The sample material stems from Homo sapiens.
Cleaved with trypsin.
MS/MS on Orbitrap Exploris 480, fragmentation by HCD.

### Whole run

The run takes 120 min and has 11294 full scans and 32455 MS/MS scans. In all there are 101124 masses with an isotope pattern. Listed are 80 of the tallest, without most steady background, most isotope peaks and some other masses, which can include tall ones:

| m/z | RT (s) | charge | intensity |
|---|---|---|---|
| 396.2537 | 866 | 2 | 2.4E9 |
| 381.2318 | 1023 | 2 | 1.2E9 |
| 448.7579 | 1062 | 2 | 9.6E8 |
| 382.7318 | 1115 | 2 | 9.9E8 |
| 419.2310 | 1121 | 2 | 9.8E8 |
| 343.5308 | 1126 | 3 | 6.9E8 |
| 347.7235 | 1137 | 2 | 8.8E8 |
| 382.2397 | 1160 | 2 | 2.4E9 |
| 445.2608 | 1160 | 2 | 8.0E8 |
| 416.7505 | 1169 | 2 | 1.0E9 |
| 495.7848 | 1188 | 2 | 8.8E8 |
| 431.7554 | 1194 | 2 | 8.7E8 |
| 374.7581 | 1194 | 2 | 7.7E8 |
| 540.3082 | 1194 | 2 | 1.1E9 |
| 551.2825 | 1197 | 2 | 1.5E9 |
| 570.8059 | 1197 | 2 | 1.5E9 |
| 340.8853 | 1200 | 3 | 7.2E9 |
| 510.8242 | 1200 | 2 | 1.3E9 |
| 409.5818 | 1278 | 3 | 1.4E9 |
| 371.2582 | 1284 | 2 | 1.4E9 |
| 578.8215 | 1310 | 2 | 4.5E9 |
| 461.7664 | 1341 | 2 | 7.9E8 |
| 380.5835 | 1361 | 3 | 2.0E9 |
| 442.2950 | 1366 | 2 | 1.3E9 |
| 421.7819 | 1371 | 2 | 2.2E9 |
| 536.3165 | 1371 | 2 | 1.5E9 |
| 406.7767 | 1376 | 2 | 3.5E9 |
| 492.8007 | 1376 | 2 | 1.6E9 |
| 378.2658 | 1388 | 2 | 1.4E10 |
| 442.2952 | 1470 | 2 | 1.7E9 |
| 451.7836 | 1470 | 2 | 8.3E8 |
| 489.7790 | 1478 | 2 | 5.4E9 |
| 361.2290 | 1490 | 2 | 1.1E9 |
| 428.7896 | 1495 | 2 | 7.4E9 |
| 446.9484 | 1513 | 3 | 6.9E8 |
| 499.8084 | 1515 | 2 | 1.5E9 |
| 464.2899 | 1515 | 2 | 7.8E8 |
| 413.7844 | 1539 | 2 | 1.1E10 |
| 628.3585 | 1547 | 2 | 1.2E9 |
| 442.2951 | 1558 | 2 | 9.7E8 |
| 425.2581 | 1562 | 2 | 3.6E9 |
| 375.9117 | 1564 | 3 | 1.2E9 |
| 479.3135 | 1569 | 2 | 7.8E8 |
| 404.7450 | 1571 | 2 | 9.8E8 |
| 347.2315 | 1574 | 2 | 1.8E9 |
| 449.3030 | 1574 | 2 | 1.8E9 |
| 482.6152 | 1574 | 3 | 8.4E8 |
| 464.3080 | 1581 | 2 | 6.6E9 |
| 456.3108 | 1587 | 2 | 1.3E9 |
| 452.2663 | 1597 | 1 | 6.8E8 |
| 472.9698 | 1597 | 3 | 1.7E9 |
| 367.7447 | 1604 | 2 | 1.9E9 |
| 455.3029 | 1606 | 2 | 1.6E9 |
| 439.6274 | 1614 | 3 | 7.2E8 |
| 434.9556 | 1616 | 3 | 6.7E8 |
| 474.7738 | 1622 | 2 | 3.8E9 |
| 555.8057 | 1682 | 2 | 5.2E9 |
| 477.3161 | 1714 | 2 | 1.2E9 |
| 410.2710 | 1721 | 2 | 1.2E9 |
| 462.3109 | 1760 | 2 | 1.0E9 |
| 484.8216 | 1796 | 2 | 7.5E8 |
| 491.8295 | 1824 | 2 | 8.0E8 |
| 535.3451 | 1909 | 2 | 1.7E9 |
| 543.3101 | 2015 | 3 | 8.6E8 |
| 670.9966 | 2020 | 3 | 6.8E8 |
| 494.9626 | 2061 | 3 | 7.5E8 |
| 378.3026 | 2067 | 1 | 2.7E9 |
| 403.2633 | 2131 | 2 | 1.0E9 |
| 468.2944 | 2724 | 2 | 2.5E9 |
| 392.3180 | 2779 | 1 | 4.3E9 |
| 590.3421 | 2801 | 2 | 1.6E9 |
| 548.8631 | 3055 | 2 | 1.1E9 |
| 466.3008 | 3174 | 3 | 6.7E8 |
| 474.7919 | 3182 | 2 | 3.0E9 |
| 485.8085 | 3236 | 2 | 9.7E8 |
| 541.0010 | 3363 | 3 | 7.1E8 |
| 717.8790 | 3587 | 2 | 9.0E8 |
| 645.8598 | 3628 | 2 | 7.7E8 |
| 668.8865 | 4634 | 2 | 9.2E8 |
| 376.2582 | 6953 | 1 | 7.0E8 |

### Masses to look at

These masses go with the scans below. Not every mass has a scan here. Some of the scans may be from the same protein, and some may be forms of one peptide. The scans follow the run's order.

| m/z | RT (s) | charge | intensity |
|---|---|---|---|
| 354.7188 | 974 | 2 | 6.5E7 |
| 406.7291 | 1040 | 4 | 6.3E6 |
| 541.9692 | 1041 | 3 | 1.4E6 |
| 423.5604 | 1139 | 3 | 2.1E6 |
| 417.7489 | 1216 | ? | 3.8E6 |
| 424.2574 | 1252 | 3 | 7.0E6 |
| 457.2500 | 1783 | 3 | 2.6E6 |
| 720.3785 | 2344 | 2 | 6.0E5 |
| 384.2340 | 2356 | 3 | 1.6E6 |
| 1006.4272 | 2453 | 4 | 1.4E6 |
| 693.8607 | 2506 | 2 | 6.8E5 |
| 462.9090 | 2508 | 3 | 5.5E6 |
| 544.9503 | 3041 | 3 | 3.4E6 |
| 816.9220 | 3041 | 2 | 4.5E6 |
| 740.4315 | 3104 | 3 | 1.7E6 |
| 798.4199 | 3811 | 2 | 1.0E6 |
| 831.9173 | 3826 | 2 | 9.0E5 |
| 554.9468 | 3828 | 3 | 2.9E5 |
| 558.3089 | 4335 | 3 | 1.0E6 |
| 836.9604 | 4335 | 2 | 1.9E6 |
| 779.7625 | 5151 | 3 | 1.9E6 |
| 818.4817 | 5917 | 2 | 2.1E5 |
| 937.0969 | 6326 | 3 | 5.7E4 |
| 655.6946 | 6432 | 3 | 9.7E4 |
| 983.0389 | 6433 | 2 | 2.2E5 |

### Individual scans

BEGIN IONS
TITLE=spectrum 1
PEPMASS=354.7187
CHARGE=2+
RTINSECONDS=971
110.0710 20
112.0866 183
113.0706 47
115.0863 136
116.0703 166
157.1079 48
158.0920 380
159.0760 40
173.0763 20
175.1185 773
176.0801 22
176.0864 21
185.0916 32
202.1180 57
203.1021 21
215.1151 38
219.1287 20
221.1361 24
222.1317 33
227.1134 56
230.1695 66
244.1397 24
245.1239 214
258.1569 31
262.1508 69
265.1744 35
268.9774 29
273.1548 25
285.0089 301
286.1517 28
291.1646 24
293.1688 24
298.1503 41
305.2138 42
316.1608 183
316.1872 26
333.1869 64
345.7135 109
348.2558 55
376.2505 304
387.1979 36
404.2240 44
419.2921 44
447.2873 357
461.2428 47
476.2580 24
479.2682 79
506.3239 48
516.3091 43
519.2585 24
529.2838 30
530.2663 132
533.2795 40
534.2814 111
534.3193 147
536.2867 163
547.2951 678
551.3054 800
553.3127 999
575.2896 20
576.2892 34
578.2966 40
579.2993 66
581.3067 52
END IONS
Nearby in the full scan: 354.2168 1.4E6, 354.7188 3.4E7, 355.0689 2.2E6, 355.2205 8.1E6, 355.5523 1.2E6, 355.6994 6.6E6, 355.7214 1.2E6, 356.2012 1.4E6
Fragment assignments: none
Peptide call: none found

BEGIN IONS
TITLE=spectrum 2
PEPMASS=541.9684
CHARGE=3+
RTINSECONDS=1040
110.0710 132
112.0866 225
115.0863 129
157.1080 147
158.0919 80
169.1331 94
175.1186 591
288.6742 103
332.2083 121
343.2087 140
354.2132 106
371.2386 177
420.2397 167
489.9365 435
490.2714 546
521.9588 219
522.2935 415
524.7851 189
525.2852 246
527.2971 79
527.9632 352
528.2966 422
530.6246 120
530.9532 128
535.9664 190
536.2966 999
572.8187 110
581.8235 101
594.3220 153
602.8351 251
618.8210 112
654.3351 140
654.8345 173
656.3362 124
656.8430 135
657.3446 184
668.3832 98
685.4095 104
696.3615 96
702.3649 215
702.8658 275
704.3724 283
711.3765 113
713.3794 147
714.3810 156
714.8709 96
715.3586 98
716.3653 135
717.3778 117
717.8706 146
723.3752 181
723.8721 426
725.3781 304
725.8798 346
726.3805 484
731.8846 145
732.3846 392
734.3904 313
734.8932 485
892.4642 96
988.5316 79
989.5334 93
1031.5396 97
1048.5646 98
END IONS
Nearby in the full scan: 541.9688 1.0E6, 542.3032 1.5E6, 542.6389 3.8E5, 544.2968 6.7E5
Fragment assignments: 175.1186 [y1 +R], 371.2386 [y3 +PV], 685.4095 [y6 +GTR], 343.2087 [y6^2], 1048.5646 [y9 +PHE], 524.7851 [y9^2], 602.8351 [y10^2 +R], 420.2397 [b1 +[TMTpro]-D], 288.6742 [b2^2 +R], 157.1080 [y1-H2O], 158.0919 [y1-NH3], 354.2132 [y3-NH3], 668.3832 [y6-NH3], 1031.5396 [y9-NH3], 594.3220 [y10-NH3^2], 618.8210 [b8-NH3^2], 535.9664 [p-H2O^3], 536.2966 [p-NH3^3], 110.0710 [imm(H)], 112.0866 [imm(R-NH3)], 525.2852 [y9^2 isotope]
Peptide call: [TMTpro]-DRPHEGTRPVR
Confidence: 0.95
Source protein: Coronin-1A (CORO1A, P31146)

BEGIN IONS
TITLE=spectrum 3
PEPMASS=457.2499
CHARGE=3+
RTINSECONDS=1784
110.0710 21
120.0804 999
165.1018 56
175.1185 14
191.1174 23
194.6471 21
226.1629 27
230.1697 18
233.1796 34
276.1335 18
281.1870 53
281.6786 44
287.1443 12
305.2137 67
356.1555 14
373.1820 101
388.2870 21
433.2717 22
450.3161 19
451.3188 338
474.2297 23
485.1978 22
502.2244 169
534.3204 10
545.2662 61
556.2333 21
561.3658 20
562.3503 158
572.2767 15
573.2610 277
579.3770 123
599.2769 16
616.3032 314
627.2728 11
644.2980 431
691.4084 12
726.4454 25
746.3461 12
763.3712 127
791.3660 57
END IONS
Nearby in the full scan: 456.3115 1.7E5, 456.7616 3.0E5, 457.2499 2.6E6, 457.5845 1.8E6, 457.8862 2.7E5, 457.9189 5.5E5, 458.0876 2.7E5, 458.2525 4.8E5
Fragment assignments: 451.3188 [y1 +K[TMTpro]], 226.1629 [y1^2], 579.3770 [y2 +Q], 726.4454 [y3 +F], 373.1820 [b3 +RTD], 502.2244 [b4 +E], 573.2610 [b5 +A], 644.2980 [b6 +A], 791.3660 [b7 +F], 561.3658 [y2-H2O], 562.3503 [y2-NH3], 281.6786 [y2-NH3^2], 356.1555 [b3-NH3], 485.1978 [b4-NH3], 556.2333 [b5-NH3], 627.2728 [b6-NH3], 474.2297 [a4], 545.2662 [a5], 616.3032 [a6], 763.3712 [a7], 276.1335 [internal FQ], 120.0804 [imm(F)], 305.2137 [intact tag]
Peptide call: RTDEAAFQK[TMTpro]
Confidence: 0.99
Source protein: Protein S100-A4 (S100A4, P26447)

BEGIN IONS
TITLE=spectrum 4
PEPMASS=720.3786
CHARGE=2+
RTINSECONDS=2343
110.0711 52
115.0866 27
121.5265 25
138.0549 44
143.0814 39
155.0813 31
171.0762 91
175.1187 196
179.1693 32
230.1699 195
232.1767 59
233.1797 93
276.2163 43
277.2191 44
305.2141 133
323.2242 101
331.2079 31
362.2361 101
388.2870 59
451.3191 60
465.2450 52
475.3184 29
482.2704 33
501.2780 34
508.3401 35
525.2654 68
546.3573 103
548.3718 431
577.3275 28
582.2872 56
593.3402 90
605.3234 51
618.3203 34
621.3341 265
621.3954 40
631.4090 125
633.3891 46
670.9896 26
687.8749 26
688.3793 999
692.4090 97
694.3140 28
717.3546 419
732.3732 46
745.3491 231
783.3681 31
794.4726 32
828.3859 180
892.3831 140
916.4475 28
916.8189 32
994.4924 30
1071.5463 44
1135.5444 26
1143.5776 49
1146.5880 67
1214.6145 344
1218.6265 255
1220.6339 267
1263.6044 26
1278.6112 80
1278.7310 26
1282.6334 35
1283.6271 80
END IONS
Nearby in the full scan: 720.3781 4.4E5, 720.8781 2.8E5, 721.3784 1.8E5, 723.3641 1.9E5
Fragment assignments: 451.3191 [y1 +K[TMTpro]], 548.3718 [y2 +P], 362.2361 [b1 +[TMTpro]-G], 525.2654 [b2 +M[Dioxidation]], 582.2872 [b3 +G], 745.3491 [b4 +Y], 892.3831 [b5 +M[Oxidation]], 631.4090 [y3-CH4SO], 794.4726 [y4-CH4SO], 828.3859 [b5-CH4SO], 717.3546 [a4], 688.3793 [p-CH4SO^2], 305.2141 [intact tag]
Peptide call: [TMTpro]-GM[Dioxidation]GYM[Oxidation]PK[TMTpro]
Confidence: 0.90
Source protein: Coronin-1A (CORO1A, P31146) (or a close relative)

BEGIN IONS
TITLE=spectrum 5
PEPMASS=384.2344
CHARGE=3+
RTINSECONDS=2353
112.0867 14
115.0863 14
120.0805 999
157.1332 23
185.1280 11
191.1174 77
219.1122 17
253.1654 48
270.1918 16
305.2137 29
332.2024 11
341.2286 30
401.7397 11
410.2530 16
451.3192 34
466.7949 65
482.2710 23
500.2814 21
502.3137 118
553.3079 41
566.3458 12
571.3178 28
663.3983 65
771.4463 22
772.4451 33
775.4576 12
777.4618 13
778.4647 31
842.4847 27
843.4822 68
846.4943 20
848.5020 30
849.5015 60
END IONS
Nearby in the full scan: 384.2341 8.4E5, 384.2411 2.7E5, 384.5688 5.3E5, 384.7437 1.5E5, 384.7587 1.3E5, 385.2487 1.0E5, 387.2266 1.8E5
Fragment assignments: 451.3192 [y1 +K[TMTpro]], 566.3458 [y2 +D], 663.3983 [y3 +P], 410.2530 [y4^2 +R], 466.7949 [y5^2 +I], 502.3137 [y6^2 +A], 219.1122 [b2 +FA], 401.7397 [y4-NH3^2], 191.1174 [a2], 157.1332 [internal AI-CO], 185.1280 [internal AI], 270.1918 [internal IR], 341.2286 [internal AIR], 482.2710 [internal IRPD], 112.0867 [imm(R-NH3)], 120.0805 [imm(F)], 305.2137 [intact tag]
Peptide call: FAIRPDK[TMTpro]
Confidence: 0.99
Source protein: NADH-cytochrome b5 reductase 3 (CYB5R3, P00387)

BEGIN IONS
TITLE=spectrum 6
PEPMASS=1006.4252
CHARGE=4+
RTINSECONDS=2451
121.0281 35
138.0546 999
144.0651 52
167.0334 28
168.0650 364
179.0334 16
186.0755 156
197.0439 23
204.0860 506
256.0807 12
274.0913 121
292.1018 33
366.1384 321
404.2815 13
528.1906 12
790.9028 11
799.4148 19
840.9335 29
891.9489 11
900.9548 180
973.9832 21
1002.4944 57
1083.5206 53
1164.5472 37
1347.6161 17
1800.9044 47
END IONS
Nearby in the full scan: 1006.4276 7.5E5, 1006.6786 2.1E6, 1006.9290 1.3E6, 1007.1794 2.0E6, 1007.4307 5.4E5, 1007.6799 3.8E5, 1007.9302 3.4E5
Fragment assignments: none
Peptide call: unidentified

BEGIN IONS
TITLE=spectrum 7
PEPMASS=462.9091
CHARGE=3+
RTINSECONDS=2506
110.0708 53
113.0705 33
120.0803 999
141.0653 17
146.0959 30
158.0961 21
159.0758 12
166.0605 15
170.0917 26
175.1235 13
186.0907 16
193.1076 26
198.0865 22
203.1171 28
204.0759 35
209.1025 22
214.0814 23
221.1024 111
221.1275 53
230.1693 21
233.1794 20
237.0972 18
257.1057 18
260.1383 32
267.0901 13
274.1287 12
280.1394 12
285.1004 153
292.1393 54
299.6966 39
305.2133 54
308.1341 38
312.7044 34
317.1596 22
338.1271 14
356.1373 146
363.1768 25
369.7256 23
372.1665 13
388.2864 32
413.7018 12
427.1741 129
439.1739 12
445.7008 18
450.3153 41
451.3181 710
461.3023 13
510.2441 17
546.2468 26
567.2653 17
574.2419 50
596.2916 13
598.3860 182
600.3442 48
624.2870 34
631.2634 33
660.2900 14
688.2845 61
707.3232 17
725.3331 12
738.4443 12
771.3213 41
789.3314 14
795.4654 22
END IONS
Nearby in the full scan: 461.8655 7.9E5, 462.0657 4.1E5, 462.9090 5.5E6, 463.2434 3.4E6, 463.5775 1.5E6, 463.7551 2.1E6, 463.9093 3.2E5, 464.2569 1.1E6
Fragment assignments: 451.3181 [y1 +K[TMTpro]], 598.3860 [y2 +F], 299.6966 [y2^2], 285.1004 [b2 +M[Oxidation]H], 356.1373 [b3 +A], 427.1741 [b4 +A], 574.2419 [b5 +F], 631.2634 [b6 +G], 688.2845 [b7 +G], 789.3314 [b8 +T], 738.4443 [y4-H2O], 369.7256 [y4-H2O^2], 795.4654 [y5-H2O], 221.1024 [b2-CH4SO], 267.0901 [b2-H2O], 292.1393 [b3-CH4SO], 338.1271 [b3-H2O], 363.1768 [b4-CH4SO], 510.2441 [b5-CH4SO], 567.2653 [b6-CH4SO], 624.2870 [b7-CH4SO], 725.3331 [b8-CH4SO], 771.3213 [b8-H2O], 257.1057 [a2], 546.2468 [a5], 660.2900 [a7], 141.0653 [internal GT-H2O], 159.0758 [internal GT], 209.1025 [internal HA], 280.1394 [internal HAA], 110.0708 [imm(H)], 120.0803 [imm(F)], 305.2133 [intact tag]
Peptide call: M[Oxidation]HAAFGGTFK[TMTpro]
Confidence: 0.95
Source protein: Phospholipid transfer protein (PLTP, P55058)

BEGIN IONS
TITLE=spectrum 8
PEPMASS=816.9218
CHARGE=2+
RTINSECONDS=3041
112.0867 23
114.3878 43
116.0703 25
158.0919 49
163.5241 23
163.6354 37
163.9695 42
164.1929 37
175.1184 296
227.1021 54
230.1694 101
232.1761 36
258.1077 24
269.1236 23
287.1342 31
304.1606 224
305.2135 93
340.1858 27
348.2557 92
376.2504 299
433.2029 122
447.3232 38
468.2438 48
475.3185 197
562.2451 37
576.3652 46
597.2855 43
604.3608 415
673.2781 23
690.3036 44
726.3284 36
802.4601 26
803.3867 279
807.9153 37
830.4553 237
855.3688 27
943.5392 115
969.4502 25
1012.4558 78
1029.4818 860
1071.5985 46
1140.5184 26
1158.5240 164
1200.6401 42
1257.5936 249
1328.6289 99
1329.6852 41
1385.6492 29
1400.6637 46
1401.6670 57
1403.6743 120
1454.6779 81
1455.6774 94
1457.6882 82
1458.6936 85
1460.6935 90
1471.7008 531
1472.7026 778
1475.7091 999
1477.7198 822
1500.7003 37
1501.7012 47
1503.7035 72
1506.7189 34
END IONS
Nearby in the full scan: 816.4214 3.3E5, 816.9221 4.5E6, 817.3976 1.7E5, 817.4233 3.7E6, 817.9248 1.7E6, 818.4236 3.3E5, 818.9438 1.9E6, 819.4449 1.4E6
Fragment assignments: 175.1184 [y1 +R], 304.1606 [y2 +E], 433.2029 [y3 +E], 562.2451 [y4 +E], 690.3036 [y5 +Q], 803.3867 [y6 +L], 1029.4818 [y8 +PQ[Deamidated]], 1158.5240 [y9 +E], 1257.5936 [y10 +V], 376.2504 [b1 +[TMTpro]-A], 475.3185 [b2 +V], 604.3608 [b3 +E], 830.4553 [b5 +PQ[Deamidated]], 943.5392 [b6 +L], 1071.5985 [b7 +Q], 1200.6401 [b8 +E], 1329.6852 [b9 +E], 158.0919 [y1-NH3], 287.1342 [y2-NH3], 673.2781 [y5-NH3], 1012.4558 [y8-NH3], 1140.5184 [y9-H2O], 348.2557 [a1], 447.3232 [a2], 576.3652 [a3], 802.4601 [a5], 807.9153 [p-H2O^2], 227.1021 [internal EP], 258.1077 [internal QE], 340.1858 [internal PQ[Deamidated]L], 468.2438 [internal PQ[Deamidated]LQ], 597.2855 [internal PQ[Deamidated]LQE], 726.3284 [internal PQ[Deamidated]LQEE], 112.0867 [imm(R-NH3)], 305.2135 [intact tag]
Peptide call: [TMTpro]-AVEPQ[Deamidated]LQEEER
Confidence: 0.98
Source protein: Phospholipid transfer protein (PLTP, P55058)

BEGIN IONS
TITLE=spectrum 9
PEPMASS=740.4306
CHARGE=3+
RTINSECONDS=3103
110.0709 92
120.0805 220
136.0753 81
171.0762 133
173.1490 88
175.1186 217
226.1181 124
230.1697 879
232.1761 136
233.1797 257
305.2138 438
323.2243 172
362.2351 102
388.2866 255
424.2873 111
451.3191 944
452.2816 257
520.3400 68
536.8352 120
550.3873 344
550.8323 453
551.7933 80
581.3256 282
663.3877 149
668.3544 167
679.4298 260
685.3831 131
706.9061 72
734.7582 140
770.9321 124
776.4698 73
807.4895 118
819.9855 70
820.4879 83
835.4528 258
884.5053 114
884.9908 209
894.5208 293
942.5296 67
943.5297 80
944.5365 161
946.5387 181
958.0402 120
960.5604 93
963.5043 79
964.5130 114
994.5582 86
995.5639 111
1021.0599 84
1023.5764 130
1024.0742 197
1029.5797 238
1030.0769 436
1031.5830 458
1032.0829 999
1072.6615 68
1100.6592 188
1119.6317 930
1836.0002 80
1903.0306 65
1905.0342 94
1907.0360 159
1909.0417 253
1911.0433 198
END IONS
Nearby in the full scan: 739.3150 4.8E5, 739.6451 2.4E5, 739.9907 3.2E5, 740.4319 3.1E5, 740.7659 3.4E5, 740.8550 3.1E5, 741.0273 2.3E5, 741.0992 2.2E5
Fragment assignments: 451.3191 [y1 +K[TMTpro]], 550.3873 [y2 +V], 679.4298 [y3 +E], 807.4895 [y4 +Q], 894.5208 [y5 +S], 1119.6317 [y7 +PQ], 776.4698 [y8^2 +K[TMTpro]], 819.9855 [y9^2 +S], 884.5053 [y10^2 +E], 452.2816 [b1 +[TMTpro]-F], 581.3256 [b2 +E], 668.3544 [b3 +S], 1100.6592 [b4 +K[TMTpro]], 550.8323 [b4^2], 663.3877 [b6^2 +PQ], 706.9061 [b7^2 +S], 770.9321 [b8^2 +Q], 835.4528 [b9^2 +E], 884.9908 [b10^2 +V], 424.2873 [a1], 1072.6615 [a4], 734.7582 [p-NH3^3], 226.1181 [internal PQ], 520.3400 [internal SK[TMTpro]], 120.0805 [imm(F)], 305.2138 [intact tag], 820.4879 [y9^2 isotope]
Peptide call: [TMTpro]-FESK[TMTpro]PQSQEVK[TMTpro]
Confidence: 0.99
Source protein: Myosin light chain kinase, smooth muscle (MYLK, Q15746)

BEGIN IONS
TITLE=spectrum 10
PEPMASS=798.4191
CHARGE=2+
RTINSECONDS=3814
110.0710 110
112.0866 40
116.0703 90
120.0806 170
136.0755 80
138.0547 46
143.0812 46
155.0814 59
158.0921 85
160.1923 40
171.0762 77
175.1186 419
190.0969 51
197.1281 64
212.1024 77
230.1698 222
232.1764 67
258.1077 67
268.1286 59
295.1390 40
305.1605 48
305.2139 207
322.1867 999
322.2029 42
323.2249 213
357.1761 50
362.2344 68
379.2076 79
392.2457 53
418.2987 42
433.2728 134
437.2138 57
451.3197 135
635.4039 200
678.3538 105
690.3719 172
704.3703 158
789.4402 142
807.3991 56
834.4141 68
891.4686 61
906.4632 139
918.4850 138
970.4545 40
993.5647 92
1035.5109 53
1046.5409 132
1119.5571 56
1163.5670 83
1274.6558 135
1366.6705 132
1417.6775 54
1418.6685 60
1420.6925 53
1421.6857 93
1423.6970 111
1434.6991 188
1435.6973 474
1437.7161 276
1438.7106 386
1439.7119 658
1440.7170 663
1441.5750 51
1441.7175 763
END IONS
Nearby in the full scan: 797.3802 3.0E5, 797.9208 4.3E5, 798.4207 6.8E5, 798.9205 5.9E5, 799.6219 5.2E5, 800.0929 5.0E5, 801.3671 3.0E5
Fragment assignments: 175.1186 [y1 +R], 322.1867 [y2 +F], 437.2138 [y3 +D], 678.3538 [y5 +QL], 807.3991 [y6 +E], 906.4632 [y7 +V], 1035.5109 [y8 +E], 1163.5670 [y9 +Q], 433.2728 [b1 +[TMTpro]-Q], 690.3719 [b3 +QE], 789.4402 [b4 +V], 918.4850 [b5 +E], 1046.5409 [b6 +Q], 1274.6558 [b8 +LD], 158.0921 [y1-NH3], 305.1605 [y2-NH3], 357.1761 [internal QEV], 112.0866 [imm(R-NH3)], 120.0806 [imm(F)], 305.2139 [intact tag]
Peptide call: [TMTpro]-QQEVEQLDFR
Confidence: 0.99
Source protein: Myosin light chain kinase, smooth muscle (MYLK, Q15746)

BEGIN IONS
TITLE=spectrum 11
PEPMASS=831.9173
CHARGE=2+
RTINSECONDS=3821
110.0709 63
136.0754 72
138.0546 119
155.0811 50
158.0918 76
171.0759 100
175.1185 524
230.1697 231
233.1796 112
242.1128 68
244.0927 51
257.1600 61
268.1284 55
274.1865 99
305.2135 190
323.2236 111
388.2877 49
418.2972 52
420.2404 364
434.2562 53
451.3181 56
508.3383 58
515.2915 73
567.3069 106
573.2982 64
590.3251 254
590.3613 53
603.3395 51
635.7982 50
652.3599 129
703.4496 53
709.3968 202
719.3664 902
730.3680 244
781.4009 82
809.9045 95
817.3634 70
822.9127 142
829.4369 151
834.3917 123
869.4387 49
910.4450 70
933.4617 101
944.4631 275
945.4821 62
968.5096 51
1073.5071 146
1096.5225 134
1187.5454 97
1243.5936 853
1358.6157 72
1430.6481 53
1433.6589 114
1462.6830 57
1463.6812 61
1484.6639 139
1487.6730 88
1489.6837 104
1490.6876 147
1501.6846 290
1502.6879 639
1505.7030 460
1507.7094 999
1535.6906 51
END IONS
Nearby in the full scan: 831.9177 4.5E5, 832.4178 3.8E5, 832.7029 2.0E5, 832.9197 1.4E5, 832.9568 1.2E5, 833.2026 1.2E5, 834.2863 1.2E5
Fragment assignments: 175.1185 [y1 +R], 274.1865 [y2 +V], 590.3251 [y5 +NTT], 719.3664 [y6 +E], 834.3917 [y7 +D], 933.4617 [y8 +V], 1096.5225 [y9 +Y], 1243.5936 [y10 +F], 420.2404 [b1 +[TMTpro]-D], 567.3069 [b2 +F], 730.3680 [b3 +Y], 829.4369 [b4 +V], 944.4631 [b5 +D], 1073.5071 [b6 +E], 1187.5454 [b7 +N], 158.0918 [y1-NH3], 257.1600 [y2-NH3], 573.2982 [y5-NH3], 817.3634 [y7-NH3], 822.9127 [p-H2O^2], 244.0927 [internal EN], 136.0754 [imm(Y)], 305.2135 [intact tag]
Peptide call: [TMTpro]-DFYVDENTTVR
Confidence: 0.99
Source protein: Kallistatin (SERPINA4, P29622)

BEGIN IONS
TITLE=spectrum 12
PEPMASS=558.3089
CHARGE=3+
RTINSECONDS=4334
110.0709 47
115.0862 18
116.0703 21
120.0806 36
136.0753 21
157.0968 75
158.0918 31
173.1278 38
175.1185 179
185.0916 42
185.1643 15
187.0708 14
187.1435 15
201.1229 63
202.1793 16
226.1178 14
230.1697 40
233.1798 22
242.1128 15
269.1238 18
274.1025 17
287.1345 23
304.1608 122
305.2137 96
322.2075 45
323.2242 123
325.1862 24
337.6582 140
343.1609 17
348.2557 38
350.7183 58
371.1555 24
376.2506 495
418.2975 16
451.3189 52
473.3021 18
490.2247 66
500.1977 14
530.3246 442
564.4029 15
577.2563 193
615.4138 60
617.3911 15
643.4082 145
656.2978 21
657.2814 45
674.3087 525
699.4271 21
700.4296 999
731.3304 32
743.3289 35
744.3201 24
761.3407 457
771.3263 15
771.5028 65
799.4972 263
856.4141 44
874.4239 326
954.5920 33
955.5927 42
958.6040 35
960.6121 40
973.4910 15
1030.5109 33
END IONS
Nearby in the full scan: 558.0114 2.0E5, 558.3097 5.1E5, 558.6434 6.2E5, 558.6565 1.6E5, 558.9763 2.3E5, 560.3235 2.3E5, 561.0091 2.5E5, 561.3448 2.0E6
Fragment assignments: 175.1185 [y1 +R], 304.1608 [y2 +E], 490.2247 [y4 +GE], 577.2563 [y5 +S], 674.3087 [y6 +P], 337.6582 [y6^2], 761.3407 [y7 +S], 874.4239 [y8 +L], 973.4910 [y9 +V], 1030.5109 [y10 +G], 376.2506 [b1 +[TMTpro]-A], 473.3021 [b2 +P], 530.3246 [b3 +G], 643.4082 [b4 +L], 700.4296 [b5 +G], 799.4972 [b6 +V], 158.0918 [y1-NH3], 287.1345 [y2-NH3], 656.2978 [y6-H2O], 657.2814 [y6-NH3], 743.3289 [y7-H2O], 744.3201 [y7-NH3], 856.4141 [y8-H2O], 348.2557 [a1], 615.4138 [a4], 771.5028 [a6], 157.0968 [internal GV], 173.1278 [internal LS-CO], 185.0916 [internal SP], 187.0708 [internal GE], 201.1229 [internal LS], 242.1128 [internal PSG], 274.1025 [internal SGE], 325.1862 [internal PGLG], 371.1555 [internal PSGE], 500.1977 [internal PSGEE], 305.2137 [intact tag]
Peptide call: [TMTpro]-APGLGVLSPSGEER
Confidence: 0.99
Source protein: Myosin light chain kinase, smooth muscle (MYLK, Q15746)

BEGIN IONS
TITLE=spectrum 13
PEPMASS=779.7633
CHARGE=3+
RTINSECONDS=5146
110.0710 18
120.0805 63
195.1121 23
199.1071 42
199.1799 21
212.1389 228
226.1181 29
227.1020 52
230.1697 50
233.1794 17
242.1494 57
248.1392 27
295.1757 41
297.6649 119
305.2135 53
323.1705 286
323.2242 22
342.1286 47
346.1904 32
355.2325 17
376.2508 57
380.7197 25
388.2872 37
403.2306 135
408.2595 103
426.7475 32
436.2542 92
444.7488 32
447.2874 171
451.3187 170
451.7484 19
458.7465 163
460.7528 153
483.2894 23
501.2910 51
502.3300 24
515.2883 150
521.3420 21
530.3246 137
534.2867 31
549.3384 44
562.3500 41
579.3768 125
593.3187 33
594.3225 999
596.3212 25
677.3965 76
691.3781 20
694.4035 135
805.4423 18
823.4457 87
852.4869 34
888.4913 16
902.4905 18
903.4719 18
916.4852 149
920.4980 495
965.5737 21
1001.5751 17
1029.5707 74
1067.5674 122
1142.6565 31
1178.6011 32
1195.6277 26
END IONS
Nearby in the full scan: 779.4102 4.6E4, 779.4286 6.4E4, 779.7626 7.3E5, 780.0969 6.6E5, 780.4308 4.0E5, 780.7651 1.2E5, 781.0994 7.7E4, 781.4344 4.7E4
Fragment assignments: 451.3187 [y1 +K[TMTpro]], 579.3768 [y2 +Q], 694.4035 [y3 +D], 823.4457 [y4 +E], 920.4980 [y5 +P], 460.7528 [y5^2], 1067.5674 [y6 +F], 534.2867 [y6^2], 1195.6277 [y7 +Q], 376.2508 [b1 +[TMTpro]-A], 447.2874 [b2 +A], 594.3225 [b3 +M[Oxidation]], 691.3781 [b4 +P], 916.4852 [b6 +PQ], 1029.5707 [b7 +I], 1142.6565 [b8 +I], 562.3500 [y2-NH3], 805.4423 [y4-H2O], 902.4905 [y5-H2O], 903.4719 [y5-NH3], 451.7484 [y5-H2O^2], 1178.6011 [y7-NH3], 530.3246 [b3-CH4SO], 852.4869 [b6-CH4SO], 965.5737 [b7-CH4SO], 888.4913 [a6], 1001.5751 [a7], 195.1121 [internal PP], 199.1071 [internal PE-CO], 226.1181 [internal PQ], 227.1020 [internal PE], 242.1494 [internal QI], 323.1705 [internal PPQ], 342.1286 [internal PED], 355.2325 [internal QII], 436.2542 [internal PPQI], 483.2894 [internal QIIQ], 549.3384 [internal PPQII], 677.3965 [internal PPQIIQ], 120.0805 [imm(F)], 305.2135 [intact tag]
Peptide call: [TMTpro]-AAM[Oxidation]PPQIIQFPEDQK[TMTpro]
Confidence: 0.99
Source protein: Myosin light chain kinase, smooth muscle (MYLK, Q15746)

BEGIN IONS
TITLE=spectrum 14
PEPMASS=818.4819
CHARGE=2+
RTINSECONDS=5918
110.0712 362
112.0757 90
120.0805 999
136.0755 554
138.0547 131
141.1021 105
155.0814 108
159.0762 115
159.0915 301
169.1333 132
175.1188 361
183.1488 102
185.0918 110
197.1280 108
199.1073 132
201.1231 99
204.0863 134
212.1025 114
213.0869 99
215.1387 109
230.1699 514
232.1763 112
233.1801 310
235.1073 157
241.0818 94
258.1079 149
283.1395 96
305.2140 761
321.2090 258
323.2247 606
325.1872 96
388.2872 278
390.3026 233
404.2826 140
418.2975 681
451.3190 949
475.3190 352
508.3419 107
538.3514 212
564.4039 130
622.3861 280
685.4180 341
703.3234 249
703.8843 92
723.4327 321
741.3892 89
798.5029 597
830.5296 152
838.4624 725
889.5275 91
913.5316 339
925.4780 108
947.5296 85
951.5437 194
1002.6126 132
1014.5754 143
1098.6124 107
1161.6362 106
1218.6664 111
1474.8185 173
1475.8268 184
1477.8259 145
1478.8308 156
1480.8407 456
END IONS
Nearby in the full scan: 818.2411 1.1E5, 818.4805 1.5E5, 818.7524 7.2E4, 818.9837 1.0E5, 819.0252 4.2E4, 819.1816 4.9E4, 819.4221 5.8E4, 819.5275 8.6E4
Fragment assignments: 451.3190 [y1 +K[TMTpro]], 538.3514 [y2 +S], 685.4180 [y3 +F], 798.5029 [y4 +L], 913.5316 [y5 +D], 1014.5754 [y6 +T], 1161.6362 [y7 +F], 1218.6664 [y8 +G], 418.2975 [b1 +[TMTpro]-L], 475.3190 [b2 +G], 622.3861 [b3 +F], 723.4327 [b4 +T], 838.4624 [b5 +D], 951.5437 [b6 +L], 1098.6124 [b7 +F], 390.3026 [a1], 235.1073 [internal FS], 120.0805 [imm(F)], 305.2140 [intact tag]
Peptide call: [TMTpro]-LGFTDLFSK[TMTpro]
Confidence: 0.99
Source protein: Kallistatin (SERPINA4, P29622)

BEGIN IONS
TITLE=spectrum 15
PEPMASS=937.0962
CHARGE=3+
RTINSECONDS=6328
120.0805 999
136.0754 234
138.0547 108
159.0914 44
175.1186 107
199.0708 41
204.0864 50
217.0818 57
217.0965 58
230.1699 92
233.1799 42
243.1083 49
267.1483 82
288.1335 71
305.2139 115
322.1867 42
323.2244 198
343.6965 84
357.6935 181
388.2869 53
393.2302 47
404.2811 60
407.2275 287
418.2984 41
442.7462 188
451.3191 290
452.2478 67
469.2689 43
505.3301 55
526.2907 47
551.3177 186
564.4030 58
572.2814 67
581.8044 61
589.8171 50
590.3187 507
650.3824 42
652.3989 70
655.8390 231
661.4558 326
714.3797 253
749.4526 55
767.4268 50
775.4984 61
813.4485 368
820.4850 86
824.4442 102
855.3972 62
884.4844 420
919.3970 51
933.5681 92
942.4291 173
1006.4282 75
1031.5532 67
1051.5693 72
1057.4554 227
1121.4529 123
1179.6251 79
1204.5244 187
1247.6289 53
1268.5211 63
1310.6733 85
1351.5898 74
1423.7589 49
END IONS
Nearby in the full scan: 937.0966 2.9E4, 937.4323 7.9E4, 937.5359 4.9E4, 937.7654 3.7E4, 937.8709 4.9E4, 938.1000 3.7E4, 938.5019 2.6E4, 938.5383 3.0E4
Fragment assignments: 175.1186 [y1 +R], 322.1867 [y2 +F], 572.2814 [y4 +SY], 919.3970 [y7 +AM[Oxidation]E], 1006.4282 [y8 +S], 1121.4529 [y9 +D], 1268.5211 [y10 +F], 452.2478 [b1 +[TMTpro]-M[Oxidation]], 551.3177 [b2 +V], 714.3797 [b3 +Y], 813.4485 [b4 +V], 884.4844 [b5 +A], 1031.5532 [b6 +F], 1247.6289 [b8 +SE], 855.3972 [y7-CH4SO], 942.4291 [y8-CH4SO], 1057.4554 [y9-CH4SO], 1204.5244 [y10-CH4SO], 1351.5898 [y11-CH4SO], 650.3824 [b3-CH4SO], 749.4526 [b4-CH4SO], 820.4850 [b5-CH4SO], 120.0805 [imm(F)], 136.0754 [imm(Y)], 305.2139 [intact tag]
Peptide call: [TMTpro]-M[Oxidation]VYVAFSEFFFDSAM[Oxidation]ESYFR
Confidence: 0.99
Source protein: Phospholipid transfer protein (PLTP, P55058)

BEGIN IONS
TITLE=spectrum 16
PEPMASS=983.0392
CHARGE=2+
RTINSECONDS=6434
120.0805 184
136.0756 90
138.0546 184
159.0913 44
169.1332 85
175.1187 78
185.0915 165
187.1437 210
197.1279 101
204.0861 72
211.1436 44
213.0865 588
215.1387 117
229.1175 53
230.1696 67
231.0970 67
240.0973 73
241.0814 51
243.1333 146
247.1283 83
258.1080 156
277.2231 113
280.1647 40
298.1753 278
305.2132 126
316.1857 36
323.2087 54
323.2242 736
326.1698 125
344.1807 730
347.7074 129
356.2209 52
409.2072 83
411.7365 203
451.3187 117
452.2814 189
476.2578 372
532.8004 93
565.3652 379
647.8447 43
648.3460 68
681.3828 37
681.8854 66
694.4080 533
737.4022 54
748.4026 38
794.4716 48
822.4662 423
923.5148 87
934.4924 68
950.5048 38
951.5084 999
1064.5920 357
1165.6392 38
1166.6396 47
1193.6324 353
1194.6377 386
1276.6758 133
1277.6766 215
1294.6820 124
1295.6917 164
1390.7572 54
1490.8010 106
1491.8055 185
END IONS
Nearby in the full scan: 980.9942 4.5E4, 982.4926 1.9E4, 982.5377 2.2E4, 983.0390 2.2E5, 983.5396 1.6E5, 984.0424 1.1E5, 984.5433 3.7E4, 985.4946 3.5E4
Fragment assignments: 247.1283 [y2 +DL], 344.1807 [y3 +P], 452.2814 [b1 +[TMTpro]-F], 565.3652 [b2 +L], 694.4080 [b3 +E], 822.4662 [b4 +Q], 951.5084 [b5 +E], 1064.5920 [b6 +L], 1193.6324 [b7 +E], 1294.6820 [b8 +T], 229.1175 [y2-H2O], 326.1698 [y3-H2O], 1276.6758 [b8-H2O], 1490.8010 [b10-H2O], 794.4716 [a4], 923.5148 [a5], 1165.6392 [a7], 185.0915 [internal PD-CO], 187.1437 [internal TI-CO], 197.1279 [internal TI-H2O], 211.1436 [internal IP], 213.0865 [internal PD], 215.1387 [internal TI], 231.0970 [internal ET], 240.0973 [internal EQ-H2O], 243.1333 [internal LE], 258.1080 [internal EQ], 298.1753 [internal TIT-H2O], 316.1857 [internal TIT], 120.0805 [imm(F)], 305.2132 [intact tag], 1166.6396 [a7 isotope], 1194.6377 [b7 isotope], 1295.6917 [b8 isotope], 1491.8055 [b10-H2O isotope]
Peptide call: [TMTpro]-FLEQELETITIPDL
Confidence: 0.99
Source protein: Phospholipid transfer protein (PLTP, P55058)

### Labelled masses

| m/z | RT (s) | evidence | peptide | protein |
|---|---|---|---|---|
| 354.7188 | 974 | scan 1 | not assigned | - |
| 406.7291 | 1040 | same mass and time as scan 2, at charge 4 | [TMTpro]-DRPHEGTRPVR | CORO1A |
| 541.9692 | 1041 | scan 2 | [TMTpro]-DRPHEGTRPVR | CORO1A |
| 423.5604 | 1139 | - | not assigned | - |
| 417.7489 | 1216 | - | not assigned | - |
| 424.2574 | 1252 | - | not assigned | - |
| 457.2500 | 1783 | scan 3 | RTDEAAFQK[TMTpro] | S100A4 |
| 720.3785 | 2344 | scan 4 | [TMTpro]-GM[Dioxidation]GYM[Oxidation]PK[TMTpro] | CORO1A (or a close relative) |
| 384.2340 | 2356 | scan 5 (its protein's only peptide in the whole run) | FAIRPDK[TMTpro] | CYB5R3 (rests on one peptide) |
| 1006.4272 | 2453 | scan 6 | not assigned | - |
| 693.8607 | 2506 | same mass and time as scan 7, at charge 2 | M[Oxidation]HAAFGGTFK[TMTpro] | PLTP |
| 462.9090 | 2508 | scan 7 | M[Oxidation]HAAFGGTFK[TMTpro] | PLTP |
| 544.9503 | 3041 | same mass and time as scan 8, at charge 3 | [TMTpro]-AVEPQ[Deamidated]LQEEER | PLTP |
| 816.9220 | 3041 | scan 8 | [TMTpro]-AVEPQ[Deamidated]LQEEER | PLTP |
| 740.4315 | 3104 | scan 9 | [TMTpro]-FESK[TMTpro]PQSQEVK[TMTpro] | MYLK |
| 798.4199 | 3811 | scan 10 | [TMTpro]-QQEVEQLDFR | MYLK |
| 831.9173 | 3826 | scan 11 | [TMTpro]-DFYVDENTTVR | SERPINA4 |
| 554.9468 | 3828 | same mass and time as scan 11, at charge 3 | [TMTpro]-DFYVDENTTVR | SERPINA4 |
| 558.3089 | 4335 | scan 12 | [TMTpro]-APGLGVLSPSGEER | MYLK |
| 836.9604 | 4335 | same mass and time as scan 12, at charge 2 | [TMTpro]-APGLGVLSPSGEER | MYLK |
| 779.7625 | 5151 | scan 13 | [TMTpro]-AAM[Oxidation]PPQIIQFPEDQK[TMTpro] | MYLK |
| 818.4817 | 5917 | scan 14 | [TMTpro]-LGFTDLFSK[TMTpro] | SERPINA4 |
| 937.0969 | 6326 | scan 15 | [TMTpro]-M[Oxidation]VYVAFSEFFFDSAM[Oxidation]ESYFR | PLTP |
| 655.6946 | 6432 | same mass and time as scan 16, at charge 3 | [TMTpro]-FLEQELETITIPDL | PLTP |
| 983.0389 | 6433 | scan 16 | [TMTpro]-FLEQELETITIPDL | PLTP |

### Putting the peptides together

- Scans 2 and 4: 2 peptides of Coronin-1A (CORO1A, P31146). These scans cover residues 215-225 and 318-324 of its 461 residues. 1 of the peptides could also come from a close relative.
- Scans 7, 8, 15 and 16: 4 peptides of Phospholipid transfer protein (PLTP, P55058). These scans cover residues 41-54, 153-162 and 252-282 of its 493 residues.
- Scans 9, 10, 12 and 13: 4 peptides of Myosin light chain kinase, smooth muscle (MYLK, Q15746). These scans cover residues 358-371, 416-426, 889-898 and 1234-1248 of its 1914 residues.
- Scans 11 and 14: 2 peptides of Kallistatin (SERPINA4, P29622). These scans cover residues 232-242 and 336-344 of its 427 residues.